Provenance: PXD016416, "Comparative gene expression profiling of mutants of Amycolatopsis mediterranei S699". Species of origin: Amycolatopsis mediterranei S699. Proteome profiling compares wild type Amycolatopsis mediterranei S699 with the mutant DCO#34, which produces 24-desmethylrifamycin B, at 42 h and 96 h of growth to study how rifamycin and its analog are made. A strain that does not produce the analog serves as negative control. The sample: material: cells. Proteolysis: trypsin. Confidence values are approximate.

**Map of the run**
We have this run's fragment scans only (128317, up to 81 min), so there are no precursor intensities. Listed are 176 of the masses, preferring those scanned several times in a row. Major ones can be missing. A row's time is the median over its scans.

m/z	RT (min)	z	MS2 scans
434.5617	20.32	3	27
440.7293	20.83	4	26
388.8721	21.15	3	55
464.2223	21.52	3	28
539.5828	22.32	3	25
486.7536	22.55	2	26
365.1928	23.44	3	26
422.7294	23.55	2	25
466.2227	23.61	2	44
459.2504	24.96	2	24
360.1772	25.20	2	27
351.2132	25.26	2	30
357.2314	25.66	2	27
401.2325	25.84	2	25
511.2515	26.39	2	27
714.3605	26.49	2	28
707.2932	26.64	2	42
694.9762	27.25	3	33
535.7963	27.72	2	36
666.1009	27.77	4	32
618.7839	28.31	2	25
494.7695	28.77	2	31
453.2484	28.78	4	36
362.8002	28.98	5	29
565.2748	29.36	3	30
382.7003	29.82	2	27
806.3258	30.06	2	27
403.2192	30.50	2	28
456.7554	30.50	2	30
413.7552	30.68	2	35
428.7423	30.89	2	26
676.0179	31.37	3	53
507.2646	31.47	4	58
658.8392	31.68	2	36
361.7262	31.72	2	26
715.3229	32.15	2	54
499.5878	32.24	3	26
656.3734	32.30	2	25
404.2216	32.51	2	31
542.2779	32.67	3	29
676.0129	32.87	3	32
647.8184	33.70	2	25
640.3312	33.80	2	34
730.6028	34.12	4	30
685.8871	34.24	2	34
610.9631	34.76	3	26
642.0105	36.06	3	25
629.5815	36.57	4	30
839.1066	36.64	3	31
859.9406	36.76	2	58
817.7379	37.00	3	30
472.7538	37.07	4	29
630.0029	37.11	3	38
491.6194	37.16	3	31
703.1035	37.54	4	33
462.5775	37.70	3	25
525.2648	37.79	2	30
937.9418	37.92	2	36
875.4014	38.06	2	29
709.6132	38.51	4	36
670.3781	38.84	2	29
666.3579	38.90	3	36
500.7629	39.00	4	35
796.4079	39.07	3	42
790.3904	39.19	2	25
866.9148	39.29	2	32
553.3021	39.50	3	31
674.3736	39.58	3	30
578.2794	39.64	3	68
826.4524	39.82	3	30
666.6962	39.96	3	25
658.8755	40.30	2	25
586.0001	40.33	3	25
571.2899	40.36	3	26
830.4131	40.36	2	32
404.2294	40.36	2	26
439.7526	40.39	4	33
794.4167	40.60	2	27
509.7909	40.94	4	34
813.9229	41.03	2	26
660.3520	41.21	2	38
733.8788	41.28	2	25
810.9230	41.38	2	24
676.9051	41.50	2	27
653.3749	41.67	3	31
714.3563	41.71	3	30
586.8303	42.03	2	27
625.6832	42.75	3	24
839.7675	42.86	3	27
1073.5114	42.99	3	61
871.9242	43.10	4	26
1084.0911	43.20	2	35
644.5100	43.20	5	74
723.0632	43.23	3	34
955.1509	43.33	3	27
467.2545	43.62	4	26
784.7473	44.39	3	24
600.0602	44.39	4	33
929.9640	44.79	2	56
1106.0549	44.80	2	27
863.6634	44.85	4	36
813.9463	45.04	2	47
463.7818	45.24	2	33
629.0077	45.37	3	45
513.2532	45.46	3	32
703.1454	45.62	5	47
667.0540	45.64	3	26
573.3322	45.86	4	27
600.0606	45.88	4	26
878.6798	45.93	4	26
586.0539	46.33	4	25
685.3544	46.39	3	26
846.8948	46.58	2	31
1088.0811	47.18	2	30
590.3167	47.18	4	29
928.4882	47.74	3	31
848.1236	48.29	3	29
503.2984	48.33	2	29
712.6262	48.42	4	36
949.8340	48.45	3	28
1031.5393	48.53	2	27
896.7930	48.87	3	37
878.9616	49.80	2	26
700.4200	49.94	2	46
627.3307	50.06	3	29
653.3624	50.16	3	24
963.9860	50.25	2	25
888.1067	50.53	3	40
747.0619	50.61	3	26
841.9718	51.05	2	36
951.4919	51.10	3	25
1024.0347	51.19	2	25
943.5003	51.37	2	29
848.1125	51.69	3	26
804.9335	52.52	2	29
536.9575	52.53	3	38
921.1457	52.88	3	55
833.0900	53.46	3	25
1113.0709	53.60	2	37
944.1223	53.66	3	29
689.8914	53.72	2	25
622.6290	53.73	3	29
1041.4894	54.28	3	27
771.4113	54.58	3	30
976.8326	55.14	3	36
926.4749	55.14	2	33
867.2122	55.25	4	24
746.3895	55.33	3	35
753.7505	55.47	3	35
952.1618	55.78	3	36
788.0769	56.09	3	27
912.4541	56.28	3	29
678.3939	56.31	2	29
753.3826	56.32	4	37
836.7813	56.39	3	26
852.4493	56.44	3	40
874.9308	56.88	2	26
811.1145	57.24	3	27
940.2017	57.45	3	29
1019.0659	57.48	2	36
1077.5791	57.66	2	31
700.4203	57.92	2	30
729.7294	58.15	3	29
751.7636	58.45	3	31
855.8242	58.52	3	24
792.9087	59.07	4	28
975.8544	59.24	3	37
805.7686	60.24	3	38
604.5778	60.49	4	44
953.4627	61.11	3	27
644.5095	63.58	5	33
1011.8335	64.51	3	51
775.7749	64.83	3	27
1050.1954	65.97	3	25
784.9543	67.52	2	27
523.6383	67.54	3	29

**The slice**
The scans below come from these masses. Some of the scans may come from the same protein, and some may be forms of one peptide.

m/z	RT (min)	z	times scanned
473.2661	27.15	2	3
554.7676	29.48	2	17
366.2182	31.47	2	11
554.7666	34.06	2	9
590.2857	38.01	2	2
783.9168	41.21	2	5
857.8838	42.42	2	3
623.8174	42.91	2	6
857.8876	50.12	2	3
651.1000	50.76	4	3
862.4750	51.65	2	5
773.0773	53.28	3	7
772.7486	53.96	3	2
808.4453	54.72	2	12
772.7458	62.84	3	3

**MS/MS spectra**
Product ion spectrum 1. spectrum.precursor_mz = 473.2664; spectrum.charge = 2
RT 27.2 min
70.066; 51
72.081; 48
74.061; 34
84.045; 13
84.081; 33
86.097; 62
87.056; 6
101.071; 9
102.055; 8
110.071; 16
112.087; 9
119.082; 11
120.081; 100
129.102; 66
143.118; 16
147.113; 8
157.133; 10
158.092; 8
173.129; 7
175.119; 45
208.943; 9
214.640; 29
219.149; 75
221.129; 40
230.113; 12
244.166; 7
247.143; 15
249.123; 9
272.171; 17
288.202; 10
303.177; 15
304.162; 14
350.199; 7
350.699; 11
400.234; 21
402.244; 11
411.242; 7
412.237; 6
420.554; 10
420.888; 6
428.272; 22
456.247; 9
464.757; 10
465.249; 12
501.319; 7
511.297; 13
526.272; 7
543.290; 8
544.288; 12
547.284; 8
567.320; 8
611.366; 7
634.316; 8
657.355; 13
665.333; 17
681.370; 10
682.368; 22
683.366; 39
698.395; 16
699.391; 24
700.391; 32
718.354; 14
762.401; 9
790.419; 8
Suggested sequence: FVGVDRPR - firm, 99%
Marked peaks: 120.081 immonium F; 219.149 a2; 70.066 immonium P; 72.081 immonium V; 175.119 y1; 699.391 y6; 428.272 y3; 682.368 y6-NH3; 272.171 y2; 247.143 b2; 304.162 b3; 681.370 y6-H2O; 464.757 precursor-NH3++; 112.087 immonium R-NH3; 158.092 y1-NH3; 543.290 y4; 411.242 y3-NH3; 526.272 y4-NH3; 350.199 y6++

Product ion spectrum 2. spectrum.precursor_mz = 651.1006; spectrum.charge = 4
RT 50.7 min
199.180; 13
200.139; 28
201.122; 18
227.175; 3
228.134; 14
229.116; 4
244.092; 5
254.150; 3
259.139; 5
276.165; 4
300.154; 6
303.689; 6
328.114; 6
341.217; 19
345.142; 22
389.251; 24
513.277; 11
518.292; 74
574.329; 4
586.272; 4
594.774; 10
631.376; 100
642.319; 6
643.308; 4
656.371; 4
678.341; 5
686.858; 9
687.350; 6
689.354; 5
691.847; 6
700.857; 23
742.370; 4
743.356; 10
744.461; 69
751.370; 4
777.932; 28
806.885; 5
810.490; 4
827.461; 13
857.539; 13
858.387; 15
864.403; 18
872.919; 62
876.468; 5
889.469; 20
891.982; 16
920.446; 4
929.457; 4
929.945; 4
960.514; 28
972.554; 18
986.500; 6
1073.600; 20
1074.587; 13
Suggested sequence: QRIDETDKSDLVTQDLLIEITR - firm, 99%
Marked peaks: 631.376 y5; 518.292 y4; 744.461 y6; 872.919 b15++; 389.251 y3; 700.857 b12++; 345.142 int TQD; 201.122 int VT; 864.403 b15-NH3++; 972.554 y8; 858.387 b7; 857.539 y7; 199.180 int LL-CO; 513.277 b4; 743.356 b6; 594.774 b10++; 986.500 b8; 691.847 b12-H2O++; 642.319 b5; 806.885 b14-NH3++; 259.139 y2-NH3; 244.092 int QD; 929.457 b16++; 920.446 b16-H2O++; 229.116 int ID; 751.370 b13++; 276.165 y2; 742.370 b13-H2O++; 586.272 b10-NH3++; 227.175 int LL
Further peaks fit a co-eluting peptide: NLLASLDQSLAR [z=2] - 228.134 b2; 341.217 b3; 574.329 y5; 689.354 y6; 889.469 y8; 960.514 y9; 1073.600 y10

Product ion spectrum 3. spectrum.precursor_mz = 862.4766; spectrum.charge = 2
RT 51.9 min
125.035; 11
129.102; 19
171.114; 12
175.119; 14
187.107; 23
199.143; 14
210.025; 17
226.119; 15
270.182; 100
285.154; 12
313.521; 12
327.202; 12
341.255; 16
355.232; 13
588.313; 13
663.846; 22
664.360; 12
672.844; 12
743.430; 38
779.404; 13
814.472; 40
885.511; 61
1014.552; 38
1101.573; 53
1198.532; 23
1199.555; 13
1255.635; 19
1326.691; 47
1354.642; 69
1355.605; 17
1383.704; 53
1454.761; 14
Suggested sequence: GVIAGPQSEAAGAVEVLR - good, 90%
Marked peaks: 270.182 b3; 885.511 y9; 1383.704 y14; 1101.573 y11; 1326.691 y13; 814.472 y8; 1014.552 y10; 743.430 y7; 663.846 y13++; 129.102 a2; 226.119 int PQ; 1454.761 y15; 175.119 y1

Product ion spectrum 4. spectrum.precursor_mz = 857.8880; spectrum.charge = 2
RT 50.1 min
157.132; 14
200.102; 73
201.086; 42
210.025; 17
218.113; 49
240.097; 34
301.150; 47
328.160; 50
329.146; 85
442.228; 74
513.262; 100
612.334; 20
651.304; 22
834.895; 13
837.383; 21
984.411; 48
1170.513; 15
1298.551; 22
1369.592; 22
Suggested sequence: ALEEAHWM(+15.99)WQAQQA - firm, 99%
Marked peaks: 329.146 y3-NH3; 200.102 y2-H2O; 328.160 y3-H2O; 218.113 y2; 984.411 b8; 201.086 y2-NH3; 651.304 b6; 1298.551 b10; 1369.592 b11; 837.383 b7; 157.132 a2

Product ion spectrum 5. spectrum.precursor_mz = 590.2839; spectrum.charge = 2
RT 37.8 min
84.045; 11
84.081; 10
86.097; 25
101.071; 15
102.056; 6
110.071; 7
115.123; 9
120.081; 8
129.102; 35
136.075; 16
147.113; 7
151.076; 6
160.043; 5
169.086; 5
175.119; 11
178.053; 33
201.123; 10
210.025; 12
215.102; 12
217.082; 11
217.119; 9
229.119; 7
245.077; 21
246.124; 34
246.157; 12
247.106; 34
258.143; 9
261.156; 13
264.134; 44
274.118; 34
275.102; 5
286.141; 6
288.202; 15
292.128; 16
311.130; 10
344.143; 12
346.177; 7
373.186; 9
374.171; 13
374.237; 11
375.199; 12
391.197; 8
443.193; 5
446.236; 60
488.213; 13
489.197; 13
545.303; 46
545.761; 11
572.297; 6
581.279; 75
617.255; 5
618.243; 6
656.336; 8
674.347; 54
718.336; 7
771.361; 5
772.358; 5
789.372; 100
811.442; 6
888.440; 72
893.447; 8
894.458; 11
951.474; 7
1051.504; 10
Suggested sequence: QYVDEVAERA - firm, 99%
Marked peaks: 789.372 y7; 581.279 precursor-H2O++; 888.440 y8; 446.236 y4; 674.347 y6; 545.303 y5; 264.134 a2; 274.118 b2-H2O; 245.077 int DE; 136.075 immonium Y; 292.128 b2; 101.071 a1; 488.213 b4-H2O; 489.197 b4-NH3; 374.171 b3-NH3; 246.157 y2; 375.199 y3; 215.102 int VD; 344.143 int VDE; 84.045 immonium E-H2O; 545.761 b9++; 217.082 int DE-CO; 1051.504 y9; 201.123 int EV-CO; 373.186 b3-H2O; 391.197 b3; 656.336 y6-H2O; 229.119 int EV; 102.056 immonium E; 618.243 b5-NH3; 275.102 b2-NH3; 617.255 b5-H2O; 771.361 y7-H2O

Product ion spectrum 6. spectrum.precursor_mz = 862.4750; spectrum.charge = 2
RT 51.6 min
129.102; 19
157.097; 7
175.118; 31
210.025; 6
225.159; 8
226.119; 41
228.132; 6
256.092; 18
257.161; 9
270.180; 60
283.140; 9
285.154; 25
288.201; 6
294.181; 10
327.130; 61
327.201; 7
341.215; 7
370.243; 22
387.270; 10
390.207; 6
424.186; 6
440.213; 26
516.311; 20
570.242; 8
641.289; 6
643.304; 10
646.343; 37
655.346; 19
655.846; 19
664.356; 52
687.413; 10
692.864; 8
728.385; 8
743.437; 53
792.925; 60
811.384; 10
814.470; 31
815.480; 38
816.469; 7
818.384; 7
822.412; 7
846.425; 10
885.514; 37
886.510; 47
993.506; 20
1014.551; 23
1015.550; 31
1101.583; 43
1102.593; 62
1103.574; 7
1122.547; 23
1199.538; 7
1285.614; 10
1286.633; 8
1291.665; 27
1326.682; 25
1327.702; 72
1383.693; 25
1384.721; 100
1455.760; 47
The same precursor as scan 3 and at about the same time. The peaks in common include scan 3's b3, y1, y7, y8, y9, y10, y11 and y13.
Suggested sequence: GVIAGPQSEAAGAVEVLR - firm, 99%
Marked peaks: 270.180 b3; 743.437 y7; 1101.583 y11; 226.119 int AGP; 885.514 y9; 175.118 y1; 814.470 y8; 1326.682 y13; 1014.551 y10; 370.243 y3-NH3; 516.311 y4; 129.102 a2; 655.846 y13-NH3++ isotope; 655.346 y13-NH3++; 387.270 y3; 283.140 int GPQ; 157.097 b2; 341.215 b4; 288.201 y2; 228.132 int GAV

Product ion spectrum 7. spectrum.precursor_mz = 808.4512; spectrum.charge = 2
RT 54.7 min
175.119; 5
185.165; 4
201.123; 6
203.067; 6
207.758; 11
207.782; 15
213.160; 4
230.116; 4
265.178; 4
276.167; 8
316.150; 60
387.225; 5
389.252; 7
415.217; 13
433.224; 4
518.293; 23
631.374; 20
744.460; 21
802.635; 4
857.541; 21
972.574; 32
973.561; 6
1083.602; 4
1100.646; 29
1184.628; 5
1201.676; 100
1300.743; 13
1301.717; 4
Compared with scan 2, this peptide measures about 985.49 Da lighter. Shared peaks include scan 2's y2, y3, y4, y5, y6, y7 and y8.
Suggested sequence: SDLVTQDLLIEITR - firm, 99%
Marked peaks: 1201.676 y10; 316.150 b3; 972.574 y8; 1100.646 y9; 518.293 y4; 744.460 y6; 857.541 y7; 631.374 y5; 1300.743 y11; 415.217 b4; 276.167 y2; 389.252 y3; 203.067 b2; 201.123 int VT; 175.119 y1; 387.225 a4; 1083.602 y9-NH3; 213.160 int LV; 185.165 int LV-CO

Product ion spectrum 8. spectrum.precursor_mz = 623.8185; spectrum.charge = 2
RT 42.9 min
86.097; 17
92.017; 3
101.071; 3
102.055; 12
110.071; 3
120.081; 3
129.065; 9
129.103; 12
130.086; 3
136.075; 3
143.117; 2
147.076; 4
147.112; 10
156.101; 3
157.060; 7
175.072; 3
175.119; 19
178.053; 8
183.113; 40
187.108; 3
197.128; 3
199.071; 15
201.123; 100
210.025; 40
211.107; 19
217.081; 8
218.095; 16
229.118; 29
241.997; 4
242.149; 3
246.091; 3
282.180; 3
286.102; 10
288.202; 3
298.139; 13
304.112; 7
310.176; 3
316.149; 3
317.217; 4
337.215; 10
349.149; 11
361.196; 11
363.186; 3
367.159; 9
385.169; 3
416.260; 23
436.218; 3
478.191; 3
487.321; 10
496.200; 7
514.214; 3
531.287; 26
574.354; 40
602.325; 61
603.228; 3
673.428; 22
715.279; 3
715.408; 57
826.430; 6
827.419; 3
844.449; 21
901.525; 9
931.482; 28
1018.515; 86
Suggested sequence: EVSSELADQLR - firm, 99%
Marked peaks: 201.123 a2; 1018.515 y9; 602.325 y5; 715.408 y6; 229.118 b2; 931.482 y8; 531.287 y4; 416.260 y3; 844.449 y7; 175.119 y1; 211.107 b2-H2O; 86.097 immonium L/I; 199.071 int SE-H2O; 298.139 b3-H2O; 102.055 a1; 286.102 int SSE-H2O; 217.081 int SE; 304.112 int SSE; 157.060 int SS-H2O; 147.076 int SS-CO; 514.214 b5-H2O; 187.108 int VS; 288.202 y2; 242.149 int QL; 385.169 b4-H2O; 175.072 int SS; 316.149 b3; 101.071 immonium Q; 827.419 y7-NH3

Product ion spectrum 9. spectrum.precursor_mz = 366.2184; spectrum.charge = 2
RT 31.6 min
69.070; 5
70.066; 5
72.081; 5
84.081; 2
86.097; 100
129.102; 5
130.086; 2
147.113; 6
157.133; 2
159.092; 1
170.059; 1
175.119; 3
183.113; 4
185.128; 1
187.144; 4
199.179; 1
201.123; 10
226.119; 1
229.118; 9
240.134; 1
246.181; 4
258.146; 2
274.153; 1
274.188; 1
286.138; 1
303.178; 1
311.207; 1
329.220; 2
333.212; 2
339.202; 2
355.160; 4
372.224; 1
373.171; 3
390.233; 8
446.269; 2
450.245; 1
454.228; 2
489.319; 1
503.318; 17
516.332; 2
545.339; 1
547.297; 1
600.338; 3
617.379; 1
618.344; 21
Suggested sequence: IDLGSVK - firm, 99%
Marked peaks: 86.097 immonium L/I; 618.344 y6; 503.318 y5; 201.123 a2; 229.118 b2; 390.233 y4; 147.113 y1; 72.081 immonium V; 129.102 y1-H2O; 246.181 y2; 373.171 int DLGS; 600.338 y6-H2O; 333.212 y3; 84.081 immonium K-NH3; 258.146 int LGS; 130.086 y1-NH3; 372.224 y4-H2O; 286.138 int DLG; 240.134 int LGS-H2O

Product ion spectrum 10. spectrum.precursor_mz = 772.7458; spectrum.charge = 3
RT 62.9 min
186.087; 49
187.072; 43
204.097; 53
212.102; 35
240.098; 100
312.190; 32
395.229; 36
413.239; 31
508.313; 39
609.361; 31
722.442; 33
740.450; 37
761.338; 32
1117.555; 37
Suggested sequence: TPLTITLPEAVAEHIAAQQQQG - tentative, 60%
Marked peaks: 204.097 y2; 186.087 y2-H2O; 187.072 y2-NH3; 508.313 b5-H2O; 740.450 b7; 395.229 b4-H2O; 722.442 b7-H2O; 312.190 b3; 413.239 b4; 609.361 b6-H2O

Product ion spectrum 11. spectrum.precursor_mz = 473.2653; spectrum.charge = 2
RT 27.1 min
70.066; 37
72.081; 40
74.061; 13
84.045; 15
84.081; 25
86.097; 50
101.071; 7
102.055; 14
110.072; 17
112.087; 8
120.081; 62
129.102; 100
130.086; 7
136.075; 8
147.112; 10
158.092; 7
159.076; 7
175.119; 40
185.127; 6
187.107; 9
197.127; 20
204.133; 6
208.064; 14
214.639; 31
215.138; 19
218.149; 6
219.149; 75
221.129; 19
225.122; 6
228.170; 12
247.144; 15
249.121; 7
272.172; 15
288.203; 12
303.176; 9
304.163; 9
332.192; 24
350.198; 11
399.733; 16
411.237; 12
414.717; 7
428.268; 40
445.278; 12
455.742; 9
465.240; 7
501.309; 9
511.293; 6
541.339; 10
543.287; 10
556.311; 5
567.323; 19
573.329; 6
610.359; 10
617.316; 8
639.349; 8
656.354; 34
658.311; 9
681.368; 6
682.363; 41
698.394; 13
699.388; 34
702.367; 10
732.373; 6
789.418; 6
The same precursor as scan 1 and at about the same time. Shared peaks include scan 1's b2, b3, y1, y2, y3, y6 and y6++.
Suggested sequence: FVGVDRPR - firm, 99%
Marked peaks: 219.149 a2; 120.081 immonium F; 682.363 y6-NH3; 428.268 y3; 72.081 immonium V; 175.119 y1; 70.066 immonium P; 656.354 b6-H2O; 699.388 y6; 399.733 y7++; 272.172 y2; 247.144 b2; 350.198 y6++; 304.163 b3; 112.087 immonium R-NH3; 158.092 y1-NH3

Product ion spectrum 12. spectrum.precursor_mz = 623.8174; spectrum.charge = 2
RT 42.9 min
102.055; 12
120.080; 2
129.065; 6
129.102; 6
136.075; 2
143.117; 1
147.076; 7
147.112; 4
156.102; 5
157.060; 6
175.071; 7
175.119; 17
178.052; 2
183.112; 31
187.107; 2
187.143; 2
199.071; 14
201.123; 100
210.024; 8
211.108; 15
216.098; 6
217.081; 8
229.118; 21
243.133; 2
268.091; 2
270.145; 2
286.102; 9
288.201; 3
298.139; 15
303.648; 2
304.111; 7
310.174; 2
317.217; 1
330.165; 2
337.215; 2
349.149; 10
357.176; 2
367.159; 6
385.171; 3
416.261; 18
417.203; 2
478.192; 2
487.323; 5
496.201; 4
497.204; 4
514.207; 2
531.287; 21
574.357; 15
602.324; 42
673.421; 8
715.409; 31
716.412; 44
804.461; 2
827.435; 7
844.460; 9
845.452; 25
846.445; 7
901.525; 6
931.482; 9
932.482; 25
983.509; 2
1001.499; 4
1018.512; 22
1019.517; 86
Same precursor as scan 8 and at about the same time. Recurring here: scan 8's y1, y2, y3, y4, y5, y6, y8 and y9.
Suggested sequence: EVSSELADQLR - firm, 99%
Marked peaks: 201.123 a2; 602.324 y5; 715.409 y6; 1018.512 y9; 229.118 b2; 531.287 y4; 416.261 y3; 175.119 y1; 298.139 b3-H2O; 211.108 b2-H2O; 199.071 int SE-H2O; 102.055 a1; 931.482 y8; 286.102 int SSE-H2O; 217.081 int SE; 304.111 int SSE; 175.071 int SS; 147.076 int SS-CO; 157.060 int SS-H2O; 288.201 y2; 385.171 b4-H2O; 357.176 int DQL; 187.107 int VS; 330.165 int SEL; 243.133 int EL

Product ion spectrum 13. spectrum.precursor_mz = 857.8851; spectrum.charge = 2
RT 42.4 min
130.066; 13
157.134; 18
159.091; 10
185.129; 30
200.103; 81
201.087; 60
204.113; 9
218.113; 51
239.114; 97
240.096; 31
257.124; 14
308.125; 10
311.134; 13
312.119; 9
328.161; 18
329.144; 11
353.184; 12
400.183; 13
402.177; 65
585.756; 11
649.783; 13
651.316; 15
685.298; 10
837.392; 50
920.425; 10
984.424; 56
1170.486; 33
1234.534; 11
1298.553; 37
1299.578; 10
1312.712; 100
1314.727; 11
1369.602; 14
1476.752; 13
Same precursor as scan 4, but 8 min earlier. Recurring here: scan 4's b6, b7, b8, b10, b11 and y2.
Suggested sequence: ALEEAHWM(+15.99)WQAQQA - firm, 99%
Marked peaks: 200.103 y2-H2O; 201.087 y2-NH3; 984.424 b8; 218.113 y2; 837.392 b7; 1298.553 b10; 1170.486 b9; 185.129 b2; 157.134 a2; 328.161 y3-H2O; 651.316 b6; 257.124 int QQ; 1369.602 b11; 400.183 y4-NH3; 649.783 b10++; 329.144 y3-NH3; 585.756 b9++; 159.091 immonium W; 685.298 b11++; 920.425 b8-CH4SO

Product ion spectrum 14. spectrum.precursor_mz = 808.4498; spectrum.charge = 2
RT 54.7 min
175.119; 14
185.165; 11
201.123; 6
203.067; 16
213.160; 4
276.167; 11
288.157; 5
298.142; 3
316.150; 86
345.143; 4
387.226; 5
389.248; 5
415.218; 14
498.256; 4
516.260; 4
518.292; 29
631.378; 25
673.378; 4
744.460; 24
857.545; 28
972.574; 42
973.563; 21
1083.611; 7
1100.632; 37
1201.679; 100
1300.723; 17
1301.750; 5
Same precursor as scan 7 and at about the same time. The peaks in common include scan 7's y3, y4, y5, y6, y7, y8, y9 and y10.
Suggested sequence: SDLVTQDLLIEITR - firm, 99%
Marked peaks: 1201.679 y10; 316.150 b3; 972.574 y8; 1100.632 y9; 518.292 y4; 857.545 y7; 631.378 y5; 744.460 y6; 203.067 b2; 175.119 y1; 415.218 b4; 185.165 int LV-CO; 276.167 y2; 1083.611 y9-NH3; 201.123 int VT; 387.226 a4; 288.157 a3; 389.248 y3; 345.143 int TQD; 498.256 b5-H2O; 213.160 int LV; 516.260 b5; 298.142 b3-H2O

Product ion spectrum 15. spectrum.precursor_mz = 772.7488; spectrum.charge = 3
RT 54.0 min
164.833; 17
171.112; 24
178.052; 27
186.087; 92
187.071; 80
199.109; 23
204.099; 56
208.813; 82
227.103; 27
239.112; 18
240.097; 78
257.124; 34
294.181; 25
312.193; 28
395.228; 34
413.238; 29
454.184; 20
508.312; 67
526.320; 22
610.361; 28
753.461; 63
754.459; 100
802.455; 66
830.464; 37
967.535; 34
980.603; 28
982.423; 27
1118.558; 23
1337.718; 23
Suggested sequence: TPLTITLPEAVAEHIAAQQQQG - tentative, 60%
Marked peaks: 186.087 y2-H2O; 187.071 y2-NH3; 508.312 b5-H2O; 204.099 y2; 395.228 b4-H2O; 413.238 b4; 312.193 b3; 294.181 b3-H2O; 171.112 a2; 199.109 b2; 526.320 b5

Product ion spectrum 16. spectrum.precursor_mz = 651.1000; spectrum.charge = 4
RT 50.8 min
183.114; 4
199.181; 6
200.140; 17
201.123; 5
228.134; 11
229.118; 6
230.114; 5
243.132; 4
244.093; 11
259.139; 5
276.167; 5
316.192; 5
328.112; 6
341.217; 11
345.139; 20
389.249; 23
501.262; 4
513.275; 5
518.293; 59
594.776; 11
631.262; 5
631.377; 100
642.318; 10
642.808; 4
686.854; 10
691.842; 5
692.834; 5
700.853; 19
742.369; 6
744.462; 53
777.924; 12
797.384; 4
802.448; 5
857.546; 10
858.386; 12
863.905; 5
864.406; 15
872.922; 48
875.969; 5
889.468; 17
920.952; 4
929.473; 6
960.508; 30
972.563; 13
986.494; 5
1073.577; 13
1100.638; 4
The same precursor as scan 2 and at about the same time. Recurring here: scan 2's b16++, y2, y3, y4, y5, y6, y7 and y8.
Suggested sequence: QRIDETDKSDLVTQDLLIEITR - firm, 99%
Marked peaks: 631.377 y5; 518.293 y4; 744.462 y6; 872.922 b15++; 389.249 y3; 345.139 int TQD; 700.853 b12++; 864.406 b15-NH3++; 972.563 y8; 858.386 b7; 244.093 int QD; 594.776 b10++; 857.546 y7; 642.318 b5; 929.473 b16++; 229.118 int ID; 742.369 b13-H2O++; 276.167 y2; 986.494 b8; 513.275 b4; 230.114 int TQ; 691.842 b12-H2O++; 259.139 y2-NH3; 316.192 y5++; 201.123 int VT; 863.905 b15-H2O++; 243.132 int IE; 642.808 b11-NH3++; 501.262 b13+++; 920.952 b16-NH3++; 183.114 int VT-H2O; 1100.638 y9

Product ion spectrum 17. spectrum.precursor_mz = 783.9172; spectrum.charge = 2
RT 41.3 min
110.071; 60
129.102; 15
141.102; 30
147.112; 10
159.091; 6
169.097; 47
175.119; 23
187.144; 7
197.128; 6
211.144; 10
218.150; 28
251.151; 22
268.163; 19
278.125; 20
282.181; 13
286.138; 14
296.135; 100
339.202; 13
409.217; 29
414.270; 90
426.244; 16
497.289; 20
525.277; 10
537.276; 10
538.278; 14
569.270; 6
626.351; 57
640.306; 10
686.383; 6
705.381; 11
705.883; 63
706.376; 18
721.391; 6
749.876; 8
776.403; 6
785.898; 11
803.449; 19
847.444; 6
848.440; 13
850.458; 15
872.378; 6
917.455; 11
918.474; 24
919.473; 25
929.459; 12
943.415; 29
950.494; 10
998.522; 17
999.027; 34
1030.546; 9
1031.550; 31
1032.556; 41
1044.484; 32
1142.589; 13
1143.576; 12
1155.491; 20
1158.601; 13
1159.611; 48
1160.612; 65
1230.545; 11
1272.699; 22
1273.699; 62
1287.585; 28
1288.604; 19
Suggested sequence: SAHLQLDELVNTAR - good, 90%
Marked peaks: 296.135 b3; 110.071 immonium H; 409.217 b4; 175.119 y1; 278.125 b3-H2O; 1158.601 y10; 917.455 y8; 537.276 b5; 1030.546 y9
Further peaks fit a co-eluting peptide: APLGWDSTDPDPVAK [z=2] - 147.112 y1; 169.097 b2; 218.150 y2; 282.181 b3; 339.202 b4; 414.270 y4; 525.277 b5; 626.351 y6; 640.306 b6; 943.415 b9; 1044.484 y10; 1155.491 b11; 1287.585 y12

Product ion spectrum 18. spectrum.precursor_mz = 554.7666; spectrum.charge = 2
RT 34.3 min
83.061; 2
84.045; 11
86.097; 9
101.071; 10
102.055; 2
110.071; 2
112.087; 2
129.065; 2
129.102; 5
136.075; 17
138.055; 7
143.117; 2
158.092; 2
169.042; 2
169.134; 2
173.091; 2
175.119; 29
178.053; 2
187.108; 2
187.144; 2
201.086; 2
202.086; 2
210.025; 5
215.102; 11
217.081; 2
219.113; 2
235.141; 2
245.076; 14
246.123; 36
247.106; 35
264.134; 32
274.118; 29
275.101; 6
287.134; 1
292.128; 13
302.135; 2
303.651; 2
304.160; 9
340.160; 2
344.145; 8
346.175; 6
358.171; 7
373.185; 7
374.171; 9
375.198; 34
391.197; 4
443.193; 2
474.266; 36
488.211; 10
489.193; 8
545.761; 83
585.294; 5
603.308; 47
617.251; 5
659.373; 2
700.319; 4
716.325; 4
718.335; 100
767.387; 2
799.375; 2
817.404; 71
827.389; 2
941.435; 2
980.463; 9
Compared with scan 5, this peptide measures about 71.03 Da lighter. Recurring here: that scan's b2 and b3. Shifted by that mass: that scan's y2 to 175.119 (y1 here), y3 to 304.160 (y2 here), y4 to 375.198 (y3 here), y5 to 474.266 (y4 here), y6 to 603.308 (y5 here).
Suggested sequence: QYVDEVAER - firm, 99%
Marked peaks: 718.335 y6; 545.761 precursor-H2O++; 817.404 y7; 603.308 y5; 474.266 y4; 375.198 y3; 264.134 a2; 274.118 b2-H2O; 175.119 y1; 136.075 immonium Y; 245.076 int DE; 292.128 b2; 84.045 immonium E-H2O; 215.102 int VD; 488.211 b4-H2O; 101.071 a1; 980.463 y8; 374.171 b3-NH3; 304.160 y2; 344.145 int VDE; 489.193 b4-NH3; 358.171 y3-NH3; 373.185 b3-H2O; 275.101 b2-NH3; 585.294 y5-H2O; 617.251 b5-H2O; 700.319 y6-H2O; 391.197 b3; 716.325 b6-H2O; 187.108 int VD-CO; 112.087 immonium R-NH3; 217.081 int DE-CO; 201.086 int AE; 158.092 y1-NH3; 102.055 immonium E; 173.091 int AE-CO; 287.134 y2-NH3

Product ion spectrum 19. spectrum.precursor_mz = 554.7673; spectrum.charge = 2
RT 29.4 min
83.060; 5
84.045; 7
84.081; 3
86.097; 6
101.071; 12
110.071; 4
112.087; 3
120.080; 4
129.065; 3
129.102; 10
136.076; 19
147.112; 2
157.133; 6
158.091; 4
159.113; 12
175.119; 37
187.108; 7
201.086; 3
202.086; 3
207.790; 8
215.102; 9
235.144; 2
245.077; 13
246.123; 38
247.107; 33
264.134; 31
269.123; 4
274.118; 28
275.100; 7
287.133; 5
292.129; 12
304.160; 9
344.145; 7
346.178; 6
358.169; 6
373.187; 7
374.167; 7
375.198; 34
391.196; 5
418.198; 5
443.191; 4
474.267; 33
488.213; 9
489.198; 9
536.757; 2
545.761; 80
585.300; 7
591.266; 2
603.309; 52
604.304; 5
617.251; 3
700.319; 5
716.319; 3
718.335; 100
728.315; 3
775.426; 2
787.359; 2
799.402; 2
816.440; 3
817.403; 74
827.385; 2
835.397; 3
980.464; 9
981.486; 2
The same precursor as scan 18, but 5 min earlier. Recurring here: scan 18's y1, y2, y3, y4, y5, y6, y7 and y8.
Suggested sequence: QYVDEVAER - firm, 99%
Marked peaks: 718.335 y6; 545.761 precursor-H2O++; 817.403 y7; 603.309 y5; 175.119 y1; 375.198 y3; 474.267 y4; 264.134 a2; 274.118 b2-H2O; 136.076 immonium Y; 245.077 int DE; 292.129 b2; 101.071 a1; 488.213 b4-H2O; 304.160 y2; 215.102 int VD; 980.464 y8; 489.198 b4-NH3; 84.045 immonium E-H2O; 373.187 b3-H2O; 585.300 y5-H2O; 275.100 b2-NH3; 344.145 int VDE; 374.167 b3-NH3; 187.108 int VD-CO; 358.169 y3-NH3; 700.319 y6-H2O; 287.133 y2-NH3; 391.196 b3; 158.091 y1-NH3; 201.086 int AE; 617.251 b5-H2O; 716.319 b6-H2O; 112.087 immonium R-NH3; 787.359 b7-H2O

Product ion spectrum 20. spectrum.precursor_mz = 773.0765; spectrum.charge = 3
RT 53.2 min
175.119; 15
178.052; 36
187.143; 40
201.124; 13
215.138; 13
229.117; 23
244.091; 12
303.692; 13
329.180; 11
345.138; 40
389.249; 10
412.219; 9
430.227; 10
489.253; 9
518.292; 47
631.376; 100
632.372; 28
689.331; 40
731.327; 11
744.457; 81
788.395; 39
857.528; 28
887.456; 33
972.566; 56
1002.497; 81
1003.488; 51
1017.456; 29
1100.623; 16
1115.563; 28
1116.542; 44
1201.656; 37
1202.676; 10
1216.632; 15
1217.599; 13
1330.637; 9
Compared with scan 16, this peptide measures about 284.16 Da lighter. Shared peaks include scan 16's y3, y4, y5, y6, y8 and y9. Moved by the same mass: that scan's b4 to 229.117 (b2 here).
Suggested sequence: IDETDKSDLVTQDLLIEITR - firm, 99%
Marked peaks: 631.376 y5; 744.457 y6; 972.566 y8; 518.292 y4; 1116.542 b10; 187.143 int IT-CO; 345.138 int TQD; 1201.656 y10; 1017.456 b9; 229.117 b2; 1100.623 y9; 175.119 y1; 201.124 a2; 215.138 int IT; 1217.599 b11; 244.091 int QD; 329.180 int VTQ; 389.249 y3

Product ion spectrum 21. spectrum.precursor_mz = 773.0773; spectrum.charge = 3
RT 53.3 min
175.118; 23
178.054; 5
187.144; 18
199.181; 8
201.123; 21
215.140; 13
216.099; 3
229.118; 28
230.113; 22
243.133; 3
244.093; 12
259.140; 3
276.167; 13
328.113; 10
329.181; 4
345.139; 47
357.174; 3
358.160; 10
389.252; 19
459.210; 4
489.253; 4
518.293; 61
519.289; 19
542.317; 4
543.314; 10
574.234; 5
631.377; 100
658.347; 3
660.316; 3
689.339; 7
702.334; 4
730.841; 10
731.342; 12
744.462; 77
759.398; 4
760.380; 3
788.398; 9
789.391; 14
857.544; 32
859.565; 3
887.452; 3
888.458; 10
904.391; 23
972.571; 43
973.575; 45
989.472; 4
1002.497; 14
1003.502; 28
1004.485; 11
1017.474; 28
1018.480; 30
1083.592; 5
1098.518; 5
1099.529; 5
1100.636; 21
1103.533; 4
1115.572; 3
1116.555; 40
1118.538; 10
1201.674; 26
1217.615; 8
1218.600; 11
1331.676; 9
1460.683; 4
The same precursor as scan 20 and at about the same time. Shared peaks include that scan's y1, y3, y4, y5, y6, y8, y9 and y10.
Suggested sequence: IDETDKSDLVTQDLLIEITR - firm, 99%
Marked peaks: 631.377 y5; 744.462 y6; 518.293 y4; 345.139 int TQD; 973.575 y8 isotope; 972.571 y8; 1116.555 b10; 857.544 y7; 1018.480 b9 isotope; 1017.474 b9; 229.118 b2; 1201.674 y10; 175.118 y1; 904.391 b8; 230.113 int TQ; 201.123 a2; 1100.636 y9; 389.252 y3; 187.144 int IT-CO; 276.167 y2; 215.140 int IT; 244.093 int QD; 731.342 b13++ isotope; 358.160 b3; 730.841 b13++; 1099.529 b10-NH3; 574.234 b5; 1098.518 b10-H2O; 1083.592 y9-NH3; 1460.683 b13; 989.472 a9; 702.334 b6; 459.210 b4; 329.181 int VTQ; 259.140 y2-NH3; 357.174 int QDL; 243.133 int IE; 216.099 int QD-CO

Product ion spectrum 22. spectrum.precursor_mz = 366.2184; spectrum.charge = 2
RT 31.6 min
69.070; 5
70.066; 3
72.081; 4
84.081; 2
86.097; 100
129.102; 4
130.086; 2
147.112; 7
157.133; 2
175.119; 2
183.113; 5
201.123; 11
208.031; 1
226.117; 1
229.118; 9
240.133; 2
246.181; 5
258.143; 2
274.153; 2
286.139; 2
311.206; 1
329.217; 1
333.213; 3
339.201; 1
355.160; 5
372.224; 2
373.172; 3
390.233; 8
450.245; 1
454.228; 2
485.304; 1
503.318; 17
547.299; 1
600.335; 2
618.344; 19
The same precursor as scan 9 and at about the same time. Shared peaks include that scan's b2, y1, y2, y3, y4, y5 and y6.
Suggested sequence: IDLGSVK - firm, 99%
Marked peaks: 86.097 immonium L/I; 618.344 y6; 503.318 y5; 201.123 a2; 229.118 b2; 390.233 y4; 147.112 y1; 246.181 y2; 129.102 y1-H2O; 72.081 immonium V; 373.172 int DLGS; 333.213 y3; 130.086 y1-NH3; 84.081 immonium K-NH3; 600.335 y6-H2O; 258.143 int LGS; 240.133 int LGS-H2O; 286.139 int DLG; 372.224 y4-H2O; 485.304 y5-H2O

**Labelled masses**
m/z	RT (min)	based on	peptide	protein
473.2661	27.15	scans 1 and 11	FVGVDRPR	DUF3710 domain-containing protein (A0A9R0NV49)
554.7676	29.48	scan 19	QYVDEVAER	Starvation-inducible DNA protecting protein (A0A9R0P7B7)
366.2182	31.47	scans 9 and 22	IDLGSVK	DUF3710 domain-containing protein (A0A9R0NV49)
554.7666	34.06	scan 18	QYVDEVAER	Starvation-inducible DNA protecting protein (A0A9R0P7B7)
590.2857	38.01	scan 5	QYVDEVAERA	Starvation-inducible DNA protecting protein (A0A9R0P7B7)
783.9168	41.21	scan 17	SAHLQLDELVNTAR	Starvation-inducible DNA protecting protein (A0A9R0P7B7)
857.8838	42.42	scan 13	ALEEAHWM(+15.99)WQAQQA	Starvation-inducible DNA protecting protein (A0A9R0P7B7)
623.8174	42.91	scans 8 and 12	EVSSELADQLR	DUF3710 domain-containing protein (A0A9R0NV49)
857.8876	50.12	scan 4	ALEEAHWM(+15.99)WQAQQA	Starvation-inducible DNA protecting protein (A0A9R0P7B7)
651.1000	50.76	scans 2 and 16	QRIDETDKSDLVTQDLLIEITR	Starvation-inducible DNA protecting protein (A0A9R0P7B7)
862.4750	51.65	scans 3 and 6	GVIAGPQSEAAGAVEVLR	DUF3710 domain-containing protein (A0A9R0NV49)
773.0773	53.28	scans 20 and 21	IDETDKSDLVTQDLLIEITR	Starvation-inducible DNA protecting protein (A0A9R0P7B7)
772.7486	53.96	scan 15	TPLTITLPEAVAEHIAAQQQQG (uncertain)	DUF3710 domain-containing protein (A0A9R0NV49), if the peptide is right
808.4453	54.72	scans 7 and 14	SDLVTQDLLIEITR	Starvation-inducible DNA protecting protein (A0A9R0P7B7)
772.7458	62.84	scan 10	TPLTITLPEAVAEHIAAQQQQG (uncertain)	DUF3710 domain-containing protein (A0A9R0NV49), if the peptide is right

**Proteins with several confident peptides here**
- Scans 1, 3, 6, 8, 9, 11, 12 and 22: 4 peptides of DUF3710 domain-containing protein (RAM_13250, A0A9R0NV49). These scans cover residues 60-66, 114-124, 152-159 and 164-181 of its 221 residues. Scans 10 and 15 may belong here too.
- Scans 2, 4, 5, 7, 13, 14, 16, 17, 18, 19, 20 and 21: 7 peptides of Starvation-inducible DNA protecting protein (RAM_45510, A0A9R0P7B7). These scans cover residues 50-73 and 123-158 of its 158 residues.